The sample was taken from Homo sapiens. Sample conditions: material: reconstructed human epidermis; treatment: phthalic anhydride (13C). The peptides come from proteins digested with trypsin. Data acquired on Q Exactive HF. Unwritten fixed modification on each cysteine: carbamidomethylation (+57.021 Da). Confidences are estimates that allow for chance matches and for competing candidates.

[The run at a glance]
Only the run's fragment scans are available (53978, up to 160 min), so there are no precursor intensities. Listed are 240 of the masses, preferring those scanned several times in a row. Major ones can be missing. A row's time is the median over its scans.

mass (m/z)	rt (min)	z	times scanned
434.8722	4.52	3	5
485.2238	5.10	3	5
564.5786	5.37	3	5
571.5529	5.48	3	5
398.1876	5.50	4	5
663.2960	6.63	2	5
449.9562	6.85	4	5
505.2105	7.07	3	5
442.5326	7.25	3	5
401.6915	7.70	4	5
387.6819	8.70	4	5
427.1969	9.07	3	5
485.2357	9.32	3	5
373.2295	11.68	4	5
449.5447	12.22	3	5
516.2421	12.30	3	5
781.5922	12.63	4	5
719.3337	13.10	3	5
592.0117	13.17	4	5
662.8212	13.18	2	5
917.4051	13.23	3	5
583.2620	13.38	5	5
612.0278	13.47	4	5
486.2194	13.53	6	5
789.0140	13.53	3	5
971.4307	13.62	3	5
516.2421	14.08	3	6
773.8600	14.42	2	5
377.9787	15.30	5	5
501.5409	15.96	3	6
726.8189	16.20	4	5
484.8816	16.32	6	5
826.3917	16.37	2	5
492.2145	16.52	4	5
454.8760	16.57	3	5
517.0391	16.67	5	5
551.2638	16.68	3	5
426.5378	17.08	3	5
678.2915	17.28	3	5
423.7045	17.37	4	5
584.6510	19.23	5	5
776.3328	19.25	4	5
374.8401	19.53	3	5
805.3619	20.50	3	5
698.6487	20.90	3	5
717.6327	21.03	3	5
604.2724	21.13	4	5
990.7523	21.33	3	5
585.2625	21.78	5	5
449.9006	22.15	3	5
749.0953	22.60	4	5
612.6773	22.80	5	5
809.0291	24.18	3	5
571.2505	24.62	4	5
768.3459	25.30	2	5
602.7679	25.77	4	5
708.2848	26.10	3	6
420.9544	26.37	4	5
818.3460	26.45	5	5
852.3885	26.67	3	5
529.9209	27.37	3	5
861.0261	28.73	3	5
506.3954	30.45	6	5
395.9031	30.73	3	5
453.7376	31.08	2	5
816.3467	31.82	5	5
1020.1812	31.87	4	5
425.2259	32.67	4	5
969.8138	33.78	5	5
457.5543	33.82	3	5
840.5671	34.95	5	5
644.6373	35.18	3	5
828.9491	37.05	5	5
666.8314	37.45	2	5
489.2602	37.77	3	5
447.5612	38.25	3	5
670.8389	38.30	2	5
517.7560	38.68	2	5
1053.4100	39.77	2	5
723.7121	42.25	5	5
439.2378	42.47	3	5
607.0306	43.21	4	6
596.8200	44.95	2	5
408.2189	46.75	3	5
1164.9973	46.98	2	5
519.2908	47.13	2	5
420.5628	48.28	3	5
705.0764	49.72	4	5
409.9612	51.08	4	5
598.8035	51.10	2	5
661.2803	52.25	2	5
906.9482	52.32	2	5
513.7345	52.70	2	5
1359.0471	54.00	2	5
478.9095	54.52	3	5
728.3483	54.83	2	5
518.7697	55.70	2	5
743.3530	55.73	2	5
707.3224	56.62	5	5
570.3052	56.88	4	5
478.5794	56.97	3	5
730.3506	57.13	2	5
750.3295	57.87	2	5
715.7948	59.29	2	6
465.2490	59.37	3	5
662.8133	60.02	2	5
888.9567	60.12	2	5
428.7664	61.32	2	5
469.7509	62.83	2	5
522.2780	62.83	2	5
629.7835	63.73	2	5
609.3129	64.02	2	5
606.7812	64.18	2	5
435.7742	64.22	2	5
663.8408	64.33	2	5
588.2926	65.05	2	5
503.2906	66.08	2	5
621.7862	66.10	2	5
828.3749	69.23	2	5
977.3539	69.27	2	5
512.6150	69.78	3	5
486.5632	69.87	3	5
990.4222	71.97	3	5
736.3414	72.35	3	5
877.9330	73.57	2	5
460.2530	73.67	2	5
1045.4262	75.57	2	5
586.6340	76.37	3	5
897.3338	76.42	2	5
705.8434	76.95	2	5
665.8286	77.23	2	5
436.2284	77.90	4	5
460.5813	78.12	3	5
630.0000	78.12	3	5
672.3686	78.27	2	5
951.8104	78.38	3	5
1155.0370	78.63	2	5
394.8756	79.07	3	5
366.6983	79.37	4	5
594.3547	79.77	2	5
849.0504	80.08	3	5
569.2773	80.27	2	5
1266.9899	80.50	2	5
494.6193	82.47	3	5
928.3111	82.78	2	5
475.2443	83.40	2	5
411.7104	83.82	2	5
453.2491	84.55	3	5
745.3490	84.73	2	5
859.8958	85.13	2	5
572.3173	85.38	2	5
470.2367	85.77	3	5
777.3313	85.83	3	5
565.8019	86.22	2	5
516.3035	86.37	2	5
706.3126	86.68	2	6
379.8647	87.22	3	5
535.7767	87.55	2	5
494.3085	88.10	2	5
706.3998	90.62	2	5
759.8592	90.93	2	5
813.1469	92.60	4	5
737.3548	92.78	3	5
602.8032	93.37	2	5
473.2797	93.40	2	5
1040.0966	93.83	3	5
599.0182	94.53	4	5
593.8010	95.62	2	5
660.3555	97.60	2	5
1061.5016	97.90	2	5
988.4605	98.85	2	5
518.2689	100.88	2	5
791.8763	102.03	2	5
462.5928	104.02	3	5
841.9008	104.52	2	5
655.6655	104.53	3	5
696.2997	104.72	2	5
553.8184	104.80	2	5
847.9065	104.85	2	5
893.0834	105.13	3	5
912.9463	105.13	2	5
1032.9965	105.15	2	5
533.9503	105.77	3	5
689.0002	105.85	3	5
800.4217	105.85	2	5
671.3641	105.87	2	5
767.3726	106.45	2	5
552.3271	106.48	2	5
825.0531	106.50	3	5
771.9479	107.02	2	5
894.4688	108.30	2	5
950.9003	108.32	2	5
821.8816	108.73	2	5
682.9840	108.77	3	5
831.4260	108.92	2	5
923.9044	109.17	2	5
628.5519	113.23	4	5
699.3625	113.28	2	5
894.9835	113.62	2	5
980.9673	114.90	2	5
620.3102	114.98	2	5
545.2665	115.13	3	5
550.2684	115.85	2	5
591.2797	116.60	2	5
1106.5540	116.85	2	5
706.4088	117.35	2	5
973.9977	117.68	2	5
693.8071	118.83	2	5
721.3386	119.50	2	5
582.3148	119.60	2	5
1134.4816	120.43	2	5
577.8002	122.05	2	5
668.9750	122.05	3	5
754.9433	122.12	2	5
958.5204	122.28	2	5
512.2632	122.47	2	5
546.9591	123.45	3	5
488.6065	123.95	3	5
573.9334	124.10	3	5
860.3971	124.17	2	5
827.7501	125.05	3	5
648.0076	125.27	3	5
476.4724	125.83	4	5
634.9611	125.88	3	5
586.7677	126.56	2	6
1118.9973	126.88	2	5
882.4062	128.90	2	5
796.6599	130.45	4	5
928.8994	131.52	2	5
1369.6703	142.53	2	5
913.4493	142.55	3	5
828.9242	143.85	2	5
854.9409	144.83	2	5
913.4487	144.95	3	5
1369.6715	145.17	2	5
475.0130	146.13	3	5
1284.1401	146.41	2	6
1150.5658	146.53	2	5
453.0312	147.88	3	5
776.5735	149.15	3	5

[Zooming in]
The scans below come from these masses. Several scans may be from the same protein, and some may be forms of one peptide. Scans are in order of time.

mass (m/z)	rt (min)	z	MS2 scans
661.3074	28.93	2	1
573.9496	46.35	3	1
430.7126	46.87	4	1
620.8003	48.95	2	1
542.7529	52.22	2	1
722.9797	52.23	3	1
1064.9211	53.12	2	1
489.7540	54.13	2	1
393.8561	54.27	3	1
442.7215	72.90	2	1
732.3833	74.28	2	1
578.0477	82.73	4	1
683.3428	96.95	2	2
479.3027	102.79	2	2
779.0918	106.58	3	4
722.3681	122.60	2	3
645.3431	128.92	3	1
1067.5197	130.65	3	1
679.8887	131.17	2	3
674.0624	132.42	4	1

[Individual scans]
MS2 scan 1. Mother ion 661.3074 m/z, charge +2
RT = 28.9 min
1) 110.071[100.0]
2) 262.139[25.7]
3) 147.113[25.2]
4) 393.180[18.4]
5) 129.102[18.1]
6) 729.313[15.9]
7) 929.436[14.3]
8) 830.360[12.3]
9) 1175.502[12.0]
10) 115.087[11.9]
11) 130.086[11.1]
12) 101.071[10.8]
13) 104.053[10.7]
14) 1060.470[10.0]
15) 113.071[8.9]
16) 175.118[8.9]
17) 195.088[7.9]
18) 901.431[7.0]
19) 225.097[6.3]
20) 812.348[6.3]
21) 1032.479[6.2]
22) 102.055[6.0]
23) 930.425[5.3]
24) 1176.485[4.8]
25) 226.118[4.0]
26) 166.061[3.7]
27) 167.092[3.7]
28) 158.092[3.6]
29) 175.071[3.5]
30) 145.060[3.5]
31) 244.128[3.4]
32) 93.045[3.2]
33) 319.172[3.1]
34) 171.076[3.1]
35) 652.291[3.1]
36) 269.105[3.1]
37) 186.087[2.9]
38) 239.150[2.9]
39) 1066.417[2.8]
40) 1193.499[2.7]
First choice: VRDENDTVMDK, very high
Protein: Caspase recruitment domain-containing protein 18 (CARD18, P57730)
Peak assignments: {"262.14": "y2", "147.11": "y1", "393.18": "y3", "129.10": "y1-H2O", "729.31": "b6", "929.44": "b8", "830.36": "b7", "1175.50": "b10", "130.09": "y1-NH3", "104.05": "imm M", "1060.47": "b9", "901.43": "a8", "812.35": "b7-H2O", "1032.48": "a9", "102.06": "imm E", "244.13": "y2-H2O", "652.29": "prec-H2O++", "239.15": "b2-NH3", "1066.42": "y9"}

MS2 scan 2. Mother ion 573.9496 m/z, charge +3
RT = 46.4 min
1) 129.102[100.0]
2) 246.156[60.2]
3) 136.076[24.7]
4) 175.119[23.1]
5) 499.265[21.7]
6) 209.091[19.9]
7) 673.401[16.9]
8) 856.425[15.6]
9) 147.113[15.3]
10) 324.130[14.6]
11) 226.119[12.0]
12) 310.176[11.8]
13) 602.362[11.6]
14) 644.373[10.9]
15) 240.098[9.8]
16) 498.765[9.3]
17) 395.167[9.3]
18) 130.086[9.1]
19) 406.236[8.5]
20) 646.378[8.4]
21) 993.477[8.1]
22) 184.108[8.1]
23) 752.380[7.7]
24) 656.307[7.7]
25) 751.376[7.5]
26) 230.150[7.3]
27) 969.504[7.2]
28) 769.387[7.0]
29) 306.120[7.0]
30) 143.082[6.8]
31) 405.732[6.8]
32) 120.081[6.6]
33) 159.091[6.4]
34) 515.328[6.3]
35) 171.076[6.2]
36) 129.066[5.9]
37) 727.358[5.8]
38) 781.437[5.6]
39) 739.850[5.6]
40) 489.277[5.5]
First choice: NKAEFHHSIMSQYK, high
Protein: Desmoglein-1 (DSG1, Q02413)
Peak assignments: {"129.10": "y1-H2O", "136.08": "imm Y", "856.43": "y7", "147.11": "y1", "226.12": "b2-NH3", "310.18": "y2", "130.09": "y1-NH3", "993.48": "y8", "656.31": "y5", "751.38": "y6-H2O", "769.39": "y6", "120.08": "imm F", "727.36": "b6"}

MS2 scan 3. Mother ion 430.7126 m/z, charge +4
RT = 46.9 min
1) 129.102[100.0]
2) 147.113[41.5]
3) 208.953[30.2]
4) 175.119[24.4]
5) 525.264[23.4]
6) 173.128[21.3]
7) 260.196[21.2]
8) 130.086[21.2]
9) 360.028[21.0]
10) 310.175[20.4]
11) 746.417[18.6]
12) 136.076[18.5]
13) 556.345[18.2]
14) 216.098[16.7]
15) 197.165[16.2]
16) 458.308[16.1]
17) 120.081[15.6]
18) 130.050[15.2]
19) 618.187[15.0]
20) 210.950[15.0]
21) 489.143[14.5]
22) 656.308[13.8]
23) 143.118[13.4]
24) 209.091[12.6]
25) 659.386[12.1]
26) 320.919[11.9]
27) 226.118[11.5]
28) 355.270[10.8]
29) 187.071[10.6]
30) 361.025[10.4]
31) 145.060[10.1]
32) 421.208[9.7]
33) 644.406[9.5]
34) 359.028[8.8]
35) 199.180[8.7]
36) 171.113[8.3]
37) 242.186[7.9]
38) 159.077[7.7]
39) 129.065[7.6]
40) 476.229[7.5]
Same neutral mass as scan 2, at another charge. Recurring here: scan 2's y1, y2 and y5.
First choice: NKAEFHHSIMSQYK, high
Protein: Desmoglein-1 (DSG1, Q02413)
Peak assignments: {"129.10": "y1-H2O", "147.11": "y1", "525.26": "y4", "130.09": "y1-NH3", "310.18": "y2", "136.08": "imm Y", "120.08": "imm F", "656.31": "y5", "226.12": "b2-NH3", "421.21": "y3-NH3", "476.23": "b8++"}

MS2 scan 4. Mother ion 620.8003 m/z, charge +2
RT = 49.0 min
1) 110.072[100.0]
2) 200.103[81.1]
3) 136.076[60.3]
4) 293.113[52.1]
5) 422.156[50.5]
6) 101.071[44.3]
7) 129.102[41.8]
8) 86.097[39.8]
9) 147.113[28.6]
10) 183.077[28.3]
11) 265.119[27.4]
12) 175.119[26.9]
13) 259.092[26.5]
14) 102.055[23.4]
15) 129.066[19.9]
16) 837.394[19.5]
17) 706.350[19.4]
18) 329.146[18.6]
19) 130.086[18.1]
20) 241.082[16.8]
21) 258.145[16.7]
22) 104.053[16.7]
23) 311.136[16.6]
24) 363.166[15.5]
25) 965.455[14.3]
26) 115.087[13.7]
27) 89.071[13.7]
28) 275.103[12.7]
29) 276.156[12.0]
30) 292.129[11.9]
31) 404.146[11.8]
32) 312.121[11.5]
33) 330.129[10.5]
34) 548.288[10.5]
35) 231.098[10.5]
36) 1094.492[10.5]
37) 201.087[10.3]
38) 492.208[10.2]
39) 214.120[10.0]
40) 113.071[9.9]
First choice: RYLDSAMQEK, high
Protein: Chloride intracellular channel protein 3 (CLIC3, O95833)
Peak assignments: {"136.08": "imm Y", "101.07": "imm Q", "129.10": "y1-H2O", "86.10": "imm L/I", "147.11": "y1", "102.06": "imm E", "837.39": "b7", "706.35": "b6", "130.09": "y1-NH3", "258.15": "y2-H2O", "104.05": "imm M", "965.46": "b8", "276.16": "y2", "548.29": "b4", "1094.49": "b9"}

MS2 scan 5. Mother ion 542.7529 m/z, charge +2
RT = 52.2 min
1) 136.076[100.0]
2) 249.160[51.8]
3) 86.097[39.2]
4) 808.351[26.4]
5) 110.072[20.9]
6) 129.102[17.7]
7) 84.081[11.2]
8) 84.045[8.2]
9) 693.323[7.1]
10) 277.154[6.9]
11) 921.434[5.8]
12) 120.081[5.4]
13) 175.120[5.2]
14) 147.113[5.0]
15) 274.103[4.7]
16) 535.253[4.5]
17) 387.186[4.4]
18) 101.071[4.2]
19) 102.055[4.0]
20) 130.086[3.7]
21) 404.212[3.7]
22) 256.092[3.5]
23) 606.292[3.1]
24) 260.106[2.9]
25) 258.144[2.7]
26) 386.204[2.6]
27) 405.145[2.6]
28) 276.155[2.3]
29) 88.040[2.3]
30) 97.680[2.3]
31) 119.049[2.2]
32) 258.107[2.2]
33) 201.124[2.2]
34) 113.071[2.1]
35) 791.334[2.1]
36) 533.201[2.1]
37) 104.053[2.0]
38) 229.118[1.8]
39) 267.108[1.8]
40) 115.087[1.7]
First choice: YLDSAMQEK, very high
Protein: Chloride intracellular channel protein 3 (CLIC3, O95833)
Peak assignments: {"136.08": "imm Y", "249.16": "a2", "86.10": "imm L/I", "808.35": "y7", "129.10": "y1-H2O", "84.08": "imm K-NH3", "84.05": "imm E-H2O", "693.32": "y6", "277.15": "b2", "921.43": "y8", "147.11": "y1", "274.10": "internal DSA", "535.25": "y4", "387.19": "y3-NH3", "101.07": "imm Q", "102.06": "imm E", "130.09": "y1-NH3", "404.21": "y3", "256.09": "internal DSA-H2O", "606.29": "y5", "260.11": "internal MQ", "258.14": "y2-H2O", "386.20": "y3-H2O", "405.15": "internal DSAM", "276.16": "y2", "88.04": "imm D", "258.11": "internal QE", "201.12": "internal LD-CO", "791.33": "b7-H2O", "104.05": "imm M", "229.12": "internal LD"}

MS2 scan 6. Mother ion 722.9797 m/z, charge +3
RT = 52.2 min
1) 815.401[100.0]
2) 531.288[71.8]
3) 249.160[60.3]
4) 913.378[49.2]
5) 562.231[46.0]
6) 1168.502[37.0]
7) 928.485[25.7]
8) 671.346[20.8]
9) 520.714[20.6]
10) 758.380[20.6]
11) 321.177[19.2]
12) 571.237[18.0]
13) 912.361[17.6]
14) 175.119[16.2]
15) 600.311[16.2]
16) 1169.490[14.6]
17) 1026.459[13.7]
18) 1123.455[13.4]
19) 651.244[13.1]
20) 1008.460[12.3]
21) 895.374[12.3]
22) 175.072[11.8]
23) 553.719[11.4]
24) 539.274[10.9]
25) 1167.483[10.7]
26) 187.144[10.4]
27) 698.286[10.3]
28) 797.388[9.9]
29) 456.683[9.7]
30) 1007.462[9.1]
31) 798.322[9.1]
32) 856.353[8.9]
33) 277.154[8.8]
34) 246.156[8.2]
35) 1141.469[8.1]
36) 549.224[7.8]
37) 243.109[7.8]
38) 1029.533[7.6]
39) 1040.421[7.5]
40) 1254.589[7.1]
First choice: SSSDHHFNQTIGSAS(ph)PSTAR, very high
Protein: Desmoglein-1 (DSG1, Q02413)
Peak assignments: {"815.40": "y9-H3PO4", "531.29": "y5", "913.38": "y9", "562.23": "b10-H2O++", "928.49": "y10-H3PO4", "671.35": "y7-H3PO4", "520.71": "b9++", "758.38": "y8-H3PO4", "571.24": "b10++", "912.36": "b8", "175.12": "y1", "600.31": "y6-H3PO4", "1026.46": "y10", "1123.46": "b10-H2O", "651.24": "b6", "1008.46": "y10-H2O", "895.37": "y9-H2O", "175.07": "b2", "698.29": "y6", "456.68": "b8++", "798.32": "b7", "856.35": "y8", "246.16": "y2", "1141.47": "b10", "243.11": "internal NQ", "1029.53": "y11-H3PO4", "1040.42": "b9"}

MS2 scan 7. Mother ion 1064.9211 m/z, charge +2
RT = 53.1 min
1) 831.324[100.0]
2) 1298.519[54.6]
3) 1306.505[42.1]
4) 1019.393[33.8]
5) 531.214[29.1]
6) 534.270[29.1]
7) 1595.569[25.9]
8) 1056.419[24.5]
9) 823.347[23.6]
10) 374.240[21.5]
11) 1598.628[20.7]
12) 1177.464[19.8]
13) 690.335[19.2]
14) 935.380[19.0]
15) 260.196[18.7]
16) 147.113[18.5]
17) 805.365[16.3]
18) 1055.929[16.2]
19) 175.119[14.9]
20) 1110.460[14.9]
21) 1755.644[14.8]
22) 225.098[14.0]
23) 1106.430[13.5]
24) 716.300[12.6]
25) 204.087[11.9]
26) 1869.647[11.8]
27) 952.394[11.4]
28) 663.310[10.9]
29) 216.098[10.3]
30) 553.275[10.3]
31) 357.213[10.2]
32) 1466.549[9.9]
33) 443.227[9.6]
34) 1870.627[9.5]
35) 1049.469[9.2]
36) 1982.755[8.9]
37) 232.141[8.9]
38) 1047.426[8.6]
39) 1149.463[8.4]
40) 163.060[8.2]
First choice: GSDRDGGADGMSAECECNIK, very high
Protein: Desmoglein-1 (DSG1, Q02413)
Peak assignments: {"831.32": "b9", "1298.52": "y11", "1306.51": "b14", "1019.39": "b11", "531.21": "b5", "534.27": "y4", "1595.57": "b16", "1056.42": "prec-NH3++", "823.35": "y6", "374.24": "y3", "1598.63": "y15", "1177.46": "b13", "935.38": "y17++", "260.20": "y2", "147.11": "y1", "1055.93": "prec-H2O++", "1110.46": "y9", "1106.43": "b12", "716.30": "b8", "1869.65": "b18", "952.39": "y7", "663.31": "y5", "357.21": "y3-NH3", "1466.55": "b15", "1982.76": "b19", "1149.46": "a13"}

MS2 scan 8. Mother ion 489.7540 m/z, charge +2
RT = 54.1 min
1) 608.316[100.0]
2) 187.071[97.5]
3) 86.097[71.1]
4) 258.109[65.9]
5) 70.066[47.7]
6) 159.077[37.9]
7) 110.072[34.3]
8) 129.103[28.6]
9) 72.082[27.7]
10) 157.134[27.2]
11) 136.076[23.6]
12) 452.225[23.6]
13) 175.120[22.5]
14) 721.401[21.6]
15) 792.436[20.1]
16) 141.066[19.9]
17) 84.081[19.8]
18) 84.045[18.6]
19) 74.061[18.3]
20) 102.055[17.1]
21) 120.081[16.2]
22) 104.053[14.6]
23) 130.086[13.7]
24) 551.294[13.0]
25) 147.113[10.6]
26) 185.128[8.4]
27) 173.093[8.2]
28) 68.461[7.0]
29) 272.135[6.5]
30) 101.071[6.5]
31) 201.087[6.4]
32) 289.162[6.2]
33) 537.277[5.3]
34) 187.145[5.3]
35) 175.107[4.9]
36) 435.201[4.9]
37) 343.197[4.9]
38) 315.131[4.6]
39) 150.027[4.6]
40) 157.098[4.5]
First choice: GEALGVYNR, very high
Protein: Retroviral-like aspartic protease 1 (ASPRV1, Q53RT3)
Peak assignments: {"608.32": "y5", "187.07": "b2", "86.10": "imm L/I", "258.11": "b3", "159.08": "a2", "129.10": "internal GV-CO", "72.08": "imm V", "157.13": "internal AL-CO", "136.08": "imm Y", "452.23": "y3", "175.12": "y1", "721.40": "y6", "792.44": "y7", "84.05": "imm E-H2O", "102.06": "imm E", "551.29": "y4", "185.13": "internal AL", "173.09": "internal EA-CO", "272.14": "y2-NH3", "201.09": "internal EA", "289.16": "y2", "435.20": "y3-NH3", "157.10": "internal GV"}

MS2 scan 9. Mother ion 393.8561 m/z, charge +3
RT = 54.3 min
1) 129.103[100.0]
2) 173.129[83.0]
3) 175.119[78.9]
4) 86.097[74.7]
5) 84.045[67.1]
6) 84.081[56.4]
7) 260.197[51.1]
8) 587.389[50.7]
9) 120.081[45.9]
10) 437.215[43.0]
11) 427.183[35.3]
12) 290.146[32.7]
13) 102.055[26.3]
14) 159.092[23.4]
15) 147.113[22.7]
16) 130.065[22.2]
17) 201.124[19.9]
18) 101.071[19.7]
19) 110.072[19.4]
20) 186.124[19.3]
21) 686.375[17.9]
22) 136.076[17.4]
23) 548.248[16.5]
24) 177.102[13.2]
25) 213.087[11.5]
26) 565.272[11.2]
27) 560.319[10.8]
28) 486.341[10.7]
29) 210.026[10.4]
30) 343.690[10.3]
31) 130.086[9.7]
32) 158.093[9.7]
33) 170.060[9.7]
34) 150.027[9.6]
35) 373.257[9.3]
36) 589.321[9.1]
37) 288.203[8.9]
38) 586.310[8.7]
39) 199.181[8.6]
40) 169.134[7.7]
First choice: GKWNEQFDR, very high
Protein: Serpin B8 (SERPINB8, P50452)
Peak assignments: {"175.12": "y1", "84.05": "imm E-H2O", "84.08": "imm K-NH3", "120.08": "imm F", "437.22": "y3", "290.15": "y2", "102.06": "imm E", "159.09": "imm W", "101.07": "imm Q", "186.12": "b2", "548.25": "y4-NH3", "565.27": "y4", "158.09": "y1-NH3"}

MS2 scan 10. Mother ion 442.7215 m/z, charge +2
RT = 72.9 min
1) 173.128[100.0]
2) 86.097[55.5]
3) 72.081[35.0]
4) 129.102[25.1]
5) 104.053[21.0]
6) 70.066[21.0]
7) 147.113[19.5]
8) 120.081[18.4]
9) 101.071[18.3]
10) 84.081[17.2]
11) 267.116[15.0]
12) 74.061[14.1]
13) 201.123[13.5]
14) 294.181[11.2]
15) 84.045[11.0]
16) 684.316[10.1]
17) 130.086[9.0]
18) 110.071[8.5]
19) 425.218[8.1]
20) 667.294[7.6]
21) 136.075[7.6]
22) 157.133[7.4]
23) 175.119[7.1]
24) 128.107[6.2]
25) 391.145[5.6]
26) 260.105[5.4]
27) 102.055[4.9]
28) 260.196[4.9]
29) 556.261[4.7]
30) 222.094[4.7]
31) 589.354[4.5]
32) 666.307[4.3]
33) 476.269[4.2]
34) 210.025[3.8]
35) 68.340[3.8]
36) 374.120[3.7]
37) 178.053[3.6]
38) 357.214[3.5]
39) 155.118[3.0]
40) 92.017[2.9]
First choice: TVQMMFK, very high
Protein: Serpin B8 (SERPINB8, P50452)
Peak assignments: {"173.13": "a2", "72.08": "imm V", "129.10": "y1-H2O", "104.05": "imm M", "147.11": "y1", "120.08": "imm F", "101.07": "imm Q", "84.08": "imm K-NH3", "74.06": "a1", "201.12": "b2", "294.18": "y2", "84.05": "imm Q-NH3", "684.32": "y5", "130.09": "y1-NH3", "425.22": "y3", "667.29": "y5-NH3", "391.15": "internal QMM", "260.11": "internal QM", "556.26": "y4"}

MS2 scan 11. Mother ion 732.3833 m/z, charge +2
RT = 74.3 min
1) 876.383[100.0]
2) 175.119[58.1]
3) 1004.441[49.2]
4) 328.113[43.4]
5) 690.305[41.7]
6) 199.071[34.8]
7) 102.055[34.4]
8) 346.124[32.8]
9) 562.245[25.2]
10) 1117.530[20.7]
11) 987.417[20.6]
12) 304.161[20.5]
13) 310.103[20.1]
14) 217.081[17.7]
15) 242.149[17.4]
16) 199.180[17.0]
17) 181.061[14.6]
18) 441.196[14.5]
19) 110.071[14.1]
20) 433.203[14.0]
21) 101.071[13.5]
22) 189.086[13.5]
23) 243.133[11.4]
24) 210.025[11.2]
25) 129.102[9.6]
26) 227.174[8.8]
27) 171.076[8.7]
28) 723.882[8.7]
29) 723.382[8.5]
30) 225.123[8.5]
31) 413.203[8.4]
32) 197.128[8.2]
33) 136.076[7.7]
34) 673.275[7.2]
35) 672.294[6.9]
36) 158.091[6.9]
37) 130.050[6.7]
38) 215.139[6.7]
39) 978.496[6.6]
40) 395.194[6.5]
First choice: ESLRGEALGVYNR, high
Protein: Retroviral-like aspartic protease 1 (ASPRV1, Q53RT3)
Peak assignments: {"175.12": "y1", "199.07": "b2-H2O", "102.06": "a1", "217.08": "b2", "242.15": "internal ALG", "189.09": "a2", "723.88": "prec-NH3++", "723.38": "prec-H2O++", "136.08": "imm Y", "158.09": "y1-NH3", "978.50": "y9"}
Probable co-eluting peptide: ESELQWQEEER, charge 2, m/z 731.82; its peaks: y2 304.16, b3 346.12, y3 433.20, y4 562.25, y5 690.31, y6 876.38, y7 1004.44, y8 1117.53

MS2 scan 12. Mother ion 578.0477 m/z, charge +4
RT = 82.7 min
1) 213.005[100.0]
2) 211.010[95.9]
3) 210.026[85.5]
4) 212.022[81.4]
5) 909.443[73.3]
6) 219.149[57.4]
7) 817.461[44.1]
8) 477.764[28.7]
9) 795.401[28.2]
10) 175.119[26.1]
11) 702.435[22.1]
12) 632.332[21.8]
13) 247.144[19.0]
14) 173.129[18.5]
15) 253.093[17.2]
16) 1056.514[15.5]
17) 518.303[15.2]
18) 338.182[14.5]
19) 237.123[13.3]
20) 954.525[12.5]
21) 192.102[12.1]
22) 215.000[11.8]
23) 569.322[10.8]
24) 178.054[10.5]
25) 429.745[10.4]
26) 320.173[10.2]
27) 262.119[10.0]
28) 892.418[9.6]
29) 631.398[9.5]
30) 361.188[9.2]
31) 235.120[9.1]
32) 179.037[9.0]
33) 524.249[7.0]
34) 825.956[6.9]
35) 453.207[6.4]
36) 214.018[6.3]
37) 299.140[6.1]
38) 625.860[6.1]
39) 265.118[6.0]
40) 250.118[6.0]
First choice: YTCPHSAEILAAYRPAVHPR, high
Protein: Chloride intracellular channel protein 3 (CLIC3, O95833)
Peak assignments: {"175.12": "y1", "237.12": "a2", "569.32": "y10++", "892.42": "b16-H2O++", "825.96": "y15++", "625.86": "y11++", "265.12": "b2"}

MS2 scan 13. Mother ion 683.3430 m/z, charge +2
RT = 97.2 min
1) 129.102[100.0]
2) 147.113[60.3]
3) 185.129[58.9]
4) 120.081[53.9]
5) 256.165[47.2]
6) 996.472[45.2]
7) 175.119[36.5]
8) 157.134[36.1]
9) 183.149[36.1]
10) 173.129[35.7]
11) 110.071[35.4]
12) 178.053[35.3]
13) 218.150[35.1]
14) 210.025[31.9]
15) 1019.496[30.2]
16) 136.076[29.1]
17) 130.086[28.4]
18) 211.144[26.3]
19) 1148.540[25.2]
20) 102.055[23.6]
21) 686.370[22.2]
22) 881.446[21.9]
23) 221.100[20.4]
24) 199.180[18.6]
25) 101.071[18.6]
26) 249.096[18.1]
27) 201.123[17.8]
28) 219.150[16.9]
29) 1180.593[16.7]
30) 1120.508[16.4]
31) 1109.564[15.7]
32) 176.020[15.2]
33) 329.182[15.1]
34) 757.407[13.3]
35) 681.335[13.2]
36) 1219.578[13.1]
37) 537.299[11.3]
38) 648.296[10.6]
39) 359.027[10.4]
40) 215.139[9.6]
First choice: RLGMIDAFDEAK, high
Protein: Serpin B8 (SERPINB8, P50452)
Peak assignments: {"129.10": "y1-H2O", "147.11": "y1", "120.08": "imm F", "218.15": "y2", "1019.50": "b9", "130.09": "y1-NH3", "1148.54": "b10", "102.06": "imm E", "686.37": "b6", "201.12": "y2-NH3", "329.18": "y3-H2O", "757.41": "b7", "1219.58": "b11"}

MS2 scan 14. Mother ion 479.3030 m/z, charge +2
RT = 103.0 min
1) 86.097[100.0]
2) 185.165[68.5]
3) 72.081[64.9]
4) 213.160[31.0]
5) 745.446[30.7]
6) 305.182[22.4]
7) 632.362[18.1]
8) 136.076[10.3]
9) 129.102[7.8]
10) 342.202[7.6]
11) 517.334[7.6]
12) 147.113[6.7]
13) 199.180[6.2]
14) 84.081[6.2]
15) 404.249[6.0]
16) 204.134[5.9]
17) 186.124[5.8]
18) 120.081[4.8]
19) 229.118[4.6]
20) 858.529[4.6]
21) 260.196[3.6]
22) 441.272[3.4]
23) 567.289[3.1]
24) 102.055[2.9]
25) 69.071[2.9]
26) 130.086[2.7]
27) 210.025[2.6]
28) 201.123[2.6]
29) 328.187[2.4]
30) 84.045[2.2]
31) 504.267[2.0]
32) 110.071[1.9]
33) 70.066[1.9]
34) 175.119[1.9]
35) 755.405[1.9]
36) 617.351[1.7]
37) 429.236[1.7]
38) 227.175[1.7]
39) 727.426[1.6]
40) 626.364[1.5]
First choice: VLIDLVTGK, very high
Protein: Caspase recruitment domain-containing protein 18 (CARD18, P57730)
Peak assignments: {"86.10": "imm L/I", "185.17": "a2", "72.08": "imm V", "213.16": "b2", "745.45": "y7", "305.18": "y3", "632.36": "y6", "129.10": "y1-H2O", "342.20": "internal LID", "517.33": "y5", "147.11": "y1", "199.18": "internal LI-CO", "84.08": "imm K-NH3", "404.25": "y4", "204.13": "y2", "186.12": "y2-H2O", "229.12": "internal ID", "858.53": "y8", "441.27": "b4", "130.09": "y1-NH3", "201.12": "internal VT", "328.19": "internal DLV", "429.24": "internal DLVT", "227.18": "internal LI"}

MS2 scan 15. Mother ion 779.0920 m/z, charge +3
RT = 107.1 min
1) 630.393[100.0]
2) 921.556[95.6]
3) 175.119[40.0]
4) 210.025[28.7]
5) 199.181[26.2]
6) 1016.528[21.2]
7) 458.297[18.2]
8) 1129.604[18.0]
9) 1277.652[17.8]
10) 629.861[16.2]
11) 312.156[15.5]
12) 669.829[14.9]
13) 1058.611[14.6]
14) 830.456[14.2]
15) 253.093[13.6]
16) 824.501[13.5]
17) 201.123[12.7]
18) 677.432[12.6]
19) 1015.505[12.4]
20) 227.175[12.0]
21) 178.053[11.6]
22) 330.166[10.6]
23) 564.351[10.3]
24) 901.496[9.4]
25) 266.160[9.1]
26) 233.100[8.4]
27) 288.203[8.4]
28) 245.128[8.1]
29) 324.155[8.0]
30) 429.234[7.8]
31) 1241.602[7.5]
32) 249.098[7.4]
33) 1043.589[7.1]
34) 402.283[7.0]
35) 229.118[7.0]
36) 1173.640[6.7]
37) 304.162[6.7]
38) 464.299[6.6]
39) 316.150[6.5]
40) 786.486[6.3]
First choice: ILQHKDELNADHPFIYIIR, very high
Protein: Serpin B5 (SERPINB5, P36952)
Peak assignments: {"921.56": "y7", "175.12": "y1", "199.18": "a2", "1277.65": "b11", "1058.61": "y8", "824.50": "y6", "677.43": "y5", "227.18": "b2", "564.35": "y4", "288.20": "y2", "1173.64": "y9"}

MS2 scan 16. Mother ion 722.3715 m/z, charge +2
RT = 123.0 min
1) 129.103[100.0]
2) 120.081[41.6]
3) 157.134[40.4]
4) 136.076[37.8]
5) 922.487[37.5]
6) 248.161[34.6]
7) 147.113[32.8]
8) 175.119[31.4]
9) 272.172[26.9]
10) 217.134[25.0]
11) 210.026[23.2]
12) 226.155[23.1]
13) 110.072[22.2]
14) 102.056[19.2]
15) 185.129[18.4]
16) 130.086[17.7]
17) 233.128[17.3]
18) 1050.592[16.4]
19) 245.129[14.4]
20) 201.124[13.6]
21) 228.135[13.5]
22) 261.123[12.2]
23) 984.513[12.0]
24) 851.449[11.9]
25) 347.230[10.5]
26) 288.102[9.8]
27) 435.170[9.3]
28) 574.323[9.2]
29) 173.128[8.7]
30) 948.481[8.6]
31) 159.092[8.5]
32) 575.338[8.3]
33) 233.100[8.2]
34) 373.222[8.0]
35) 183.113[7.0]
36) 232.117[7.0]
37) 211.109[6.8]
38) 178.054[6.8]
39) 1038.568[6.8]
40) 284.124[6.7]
First choice: unassigned

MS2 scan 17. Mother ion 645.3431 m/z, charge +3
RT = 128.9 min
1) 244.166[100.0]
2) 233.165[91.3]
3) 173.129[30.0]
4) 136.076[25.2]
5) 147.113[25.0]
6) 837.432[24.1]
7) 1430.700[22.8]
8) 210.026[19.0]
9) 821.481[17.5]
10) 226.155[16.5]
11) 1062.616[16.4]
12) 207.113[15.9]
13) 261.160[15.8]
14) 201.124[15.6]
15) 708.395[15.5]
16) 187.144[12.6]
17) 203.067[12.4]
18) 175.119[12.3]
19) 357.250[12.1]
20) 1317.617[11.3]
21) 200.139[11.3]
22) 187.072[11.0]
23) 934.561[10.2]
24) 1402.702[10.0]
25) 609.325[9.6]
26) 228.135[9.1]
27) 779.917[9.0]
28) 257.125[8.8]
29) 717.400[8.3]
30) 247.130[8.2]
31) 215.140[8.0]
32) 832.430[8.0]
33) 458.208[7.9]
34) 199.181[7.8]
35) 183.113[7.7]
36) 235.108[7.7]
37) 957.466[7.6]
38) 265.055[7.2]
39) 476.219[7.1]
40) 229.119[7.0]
First choice: FLDGDRLTLADCSLLPK, high
Protein: Chloride intracellular channel protein 3 (CLIC3, O95833)
Peak assignments: {"244.17": "y2", "233.17": "a2", "173.13": "internal SL-CO", "147.11": "y1", "837.43": "y15++", "226.16": "y2-H2O", "261.16": "b2", "201.12": "internal SL", "187.14": "internal LT-CO", "357.25": "y3", "187.07": "internal AD", "779.92": "y14++", "717.40": "y6", "215.14": "internal LT", "832.43": "y7", "183.11": "internal SL-H2O", "229.12": "internal LD"}
Probable co-eluting peptide: GAVGALLVYDIAK, charge 2, m/z 645.38; its peaks: b3 228.14, y5 609.33, y6 708.40, y7 821.48, y8 934.56, y10 1062.62

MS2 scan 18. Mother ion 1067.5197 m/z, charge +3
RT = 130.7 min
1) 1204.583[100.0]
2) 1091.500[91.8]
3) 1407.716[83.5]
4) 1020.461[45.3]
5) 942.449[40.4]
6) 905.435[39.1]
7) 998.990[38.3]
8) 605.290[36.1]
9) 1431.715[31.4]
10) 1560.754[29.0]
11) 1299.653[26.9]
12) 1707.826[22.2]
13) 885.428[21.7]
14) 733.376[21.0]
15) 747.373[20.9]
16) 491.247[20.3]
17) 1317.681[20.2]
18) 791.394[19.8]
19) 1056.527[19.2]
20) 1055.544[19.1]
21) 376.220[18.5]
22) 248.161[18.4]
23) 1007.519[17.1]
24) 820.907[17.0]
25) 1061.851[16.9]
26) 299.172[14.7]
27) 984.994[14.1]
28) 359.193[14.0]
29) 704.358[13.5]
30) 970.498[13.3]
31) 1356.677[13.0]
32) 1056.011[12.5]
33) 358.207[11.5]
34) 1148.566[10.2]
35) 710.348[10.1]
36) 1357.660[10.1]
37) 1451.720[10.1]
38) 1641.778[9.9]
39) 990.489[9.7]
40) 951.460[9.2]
First choice: GQINNSIKDLTDGHFENILADNSVNDQTK, very high
Protein: Serpin B5 (SERPINB5, P36952)
Peak assignments: {"1204.58": "y11", "1091.50": "y10", "1020.46": "y9", "942.45": "b17++", "905.44": "y8", "998.99": "b18++", "605.29": "y5", "1431.72": "y13", "1560.75": "y14", "1299.65": "b12", "1707.83": "y15", "885.43": "b16++", "747.37": "b14++", "491.25": "y4", "791.39": "y7", "1055.54": "b19++", "376.22": "y3", "248.16": "y2", "820.91": "b15++", "1061.85": "prec-NH3+++", "299.17": "b3", "359.19": "y3-NH3", "704.36": "y6", "970.50": "b9", "1356.68": "b13", "358.21": "y3-H2O", "1148.57": "b21++", "710.35": "b7-NH3", "951.46": "y17++"}

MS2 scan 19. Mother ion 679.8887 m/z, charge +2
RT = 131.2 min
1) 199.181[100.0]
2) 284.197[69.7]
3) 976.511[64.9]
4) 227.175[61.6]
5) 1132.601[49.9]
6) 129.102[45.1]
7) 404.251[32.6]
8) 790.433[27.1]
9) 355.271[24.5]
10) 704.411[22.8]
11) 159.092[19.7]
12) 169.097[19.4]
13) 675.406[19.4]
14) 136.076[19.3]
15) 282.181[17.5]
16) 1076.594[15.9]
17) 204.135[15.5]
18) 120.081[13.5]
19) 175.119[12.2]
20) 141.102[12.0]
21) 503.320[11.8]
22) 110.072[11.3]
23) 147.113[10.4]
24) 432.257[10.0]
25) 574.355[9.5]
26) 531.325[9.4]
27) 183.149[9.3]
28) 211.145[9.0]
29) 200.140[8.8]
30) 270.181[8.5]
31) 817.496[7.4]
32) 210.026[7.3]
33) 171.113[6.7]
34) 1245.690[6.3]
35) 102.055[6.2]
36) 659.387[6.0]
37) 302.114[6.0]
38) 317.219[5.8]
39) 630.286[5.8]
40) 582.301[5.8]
First choice: ILGVWDTAVSLGK, very high
Protein: Retroviral-like aspartic protease 1 (ASPRV1, Q53RT3)
Peak assignments: {"199.18": "a2", "284.20": "b3", "976.51": "y9", "227.18": "b2", "1132.60": "y11", "129.10": "y1-H2O", "404.25": "y4", "790.43": "y8", "159.09": "imm W", "675.41": "y7", "204.14": "y2", "503.32": "y5", "147.11": "y1", "574.36": "y6", "270.18": "internal LGV", "171.11": "internal LG", "1245.69": "y12", "302.11": "internal WD", "317.22": "y3"}

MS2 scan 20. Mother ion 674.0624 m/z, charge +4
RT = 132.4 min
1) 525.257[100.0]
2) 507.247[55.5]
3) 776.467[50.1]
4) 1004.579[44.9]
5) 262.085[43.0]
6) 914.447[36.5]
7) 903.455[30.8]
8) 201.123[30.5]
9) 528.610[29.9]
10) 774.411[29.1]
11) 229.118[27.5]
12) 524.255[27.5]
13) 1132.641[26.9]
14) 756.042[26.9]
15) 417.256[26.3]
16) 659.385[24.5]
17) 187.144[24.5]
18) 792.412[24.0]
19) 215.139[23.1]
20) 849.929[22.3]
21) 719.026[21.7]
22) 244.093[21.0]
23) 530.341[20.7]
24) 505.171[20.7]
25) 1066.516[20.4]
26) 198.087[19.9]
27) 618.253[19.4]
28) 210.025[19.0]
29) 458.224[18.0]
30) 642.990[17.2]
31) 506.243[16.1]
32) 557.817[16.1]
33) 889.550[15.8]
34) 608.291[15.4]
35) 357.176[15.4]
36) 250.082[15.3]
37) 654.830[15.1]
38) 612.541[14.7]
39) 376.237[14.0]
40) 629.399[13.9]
First choice: LPEQGSSSRAEDSPEGYEKEGLGDR, low
Protein: Receptor-type tyrosine-protein phosphatase-like N (PTPRN, Q16849), if the peptide is right
Peak assignments: {"525.26": "b5", "507.25": "b10++", "903.46": "y8", "774.41": "y7", "1066.52": "y9", "357.18": "internal EGLG"}

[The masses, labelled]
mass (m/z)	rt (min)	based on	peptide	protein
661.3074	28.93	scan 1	VRDENDTVMDK	CARD18
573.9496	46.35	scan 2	NKAEFHHSIMSQYK	DSG1
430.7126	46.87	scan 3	NKAEFHHSIMSQYK	DSG1
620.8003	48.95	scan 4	RYLDSAMQEK	CLIC3
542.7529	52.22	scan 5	YLDSAMQEK	CLIC3
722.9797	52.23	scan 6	SSSDHHFNQTIGSAS(ph)PSTAR	DSG1
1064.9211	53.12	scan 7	GSDRDGGADGMSAECECNIK	DSG1
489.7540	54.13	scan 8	GEALGVYNR	ASPRV1
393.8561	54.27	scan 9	GKWNEQFDR	SERPINB8
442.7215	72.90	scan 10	TVQMMFK	SERPINB8
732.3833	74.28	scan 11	ESLRGEALGVYNR	ASPRV1
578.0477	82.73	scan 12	YTCPHSAEILAAYRPAVHPR	CLIC3
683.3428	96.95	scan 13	RLGMIDAFDEAK	SERPINB8
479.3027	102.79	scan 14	VLIDLVTGK	CARD18
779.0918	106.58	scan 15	ILQHKDELNADHPFIYIIR	SERPINB5
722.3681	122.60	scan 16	not assigned	-
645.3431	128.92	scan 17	FLDGDRLTLADCSLLPK	CLIC3
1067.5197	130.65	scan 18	GQINNSIKDLTDGHFENILADNSVNDQTK	SERPINB5
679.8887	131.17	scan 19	ILGVWDTAVSLGK	ASPRV1
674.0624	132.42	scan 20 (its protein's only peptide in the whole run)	LPEQGSSSRAEDSPEGYEKEGLGDR (uncertain)	PTPRN, if the peptide is right (rests on one peptide)

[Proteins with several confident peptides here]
- Scans 1 and 14: 2 peptides of Caspase recruitment domain-containing protein 18 (CARD18, P57730). These scans cover residues 43-53 and 56-64 of its 90 residues.
- Scans 2, 3, 6 and 7: 3 peptides of Desmoglein-1 (DSG1, Q02413). These scans cover residues 239-258, 353-366 and 1017-1036 of its 1049 residues.
- Scans 4, 5, 12 and 17: 4 peptides of Chloride intracellular channel protein 3 (CLIC3, O95833). These scans cover residues 163-179, 204-213 and 217-236 of its 236 residues.
- Scans 8, 11 and 19: 3 peptides of Retroviral-like aspartic protease 1 (ASPRV1, Q53RT3). These scans cover residues 140-152 and 253-265 of its 343 residues.
- Scans 9, 10 and 13: 3 peptides of Serpin B8 (SERPINB8, P50452). These scans cover residues 169-177, 193-199 and 285-296 of its 374 residues.
- Scans 15 and 18: 2 peptides of Serpin B5 (SERPINB5, P36952). These scans cover residues 130-158 and 341-359 of its 375 residues.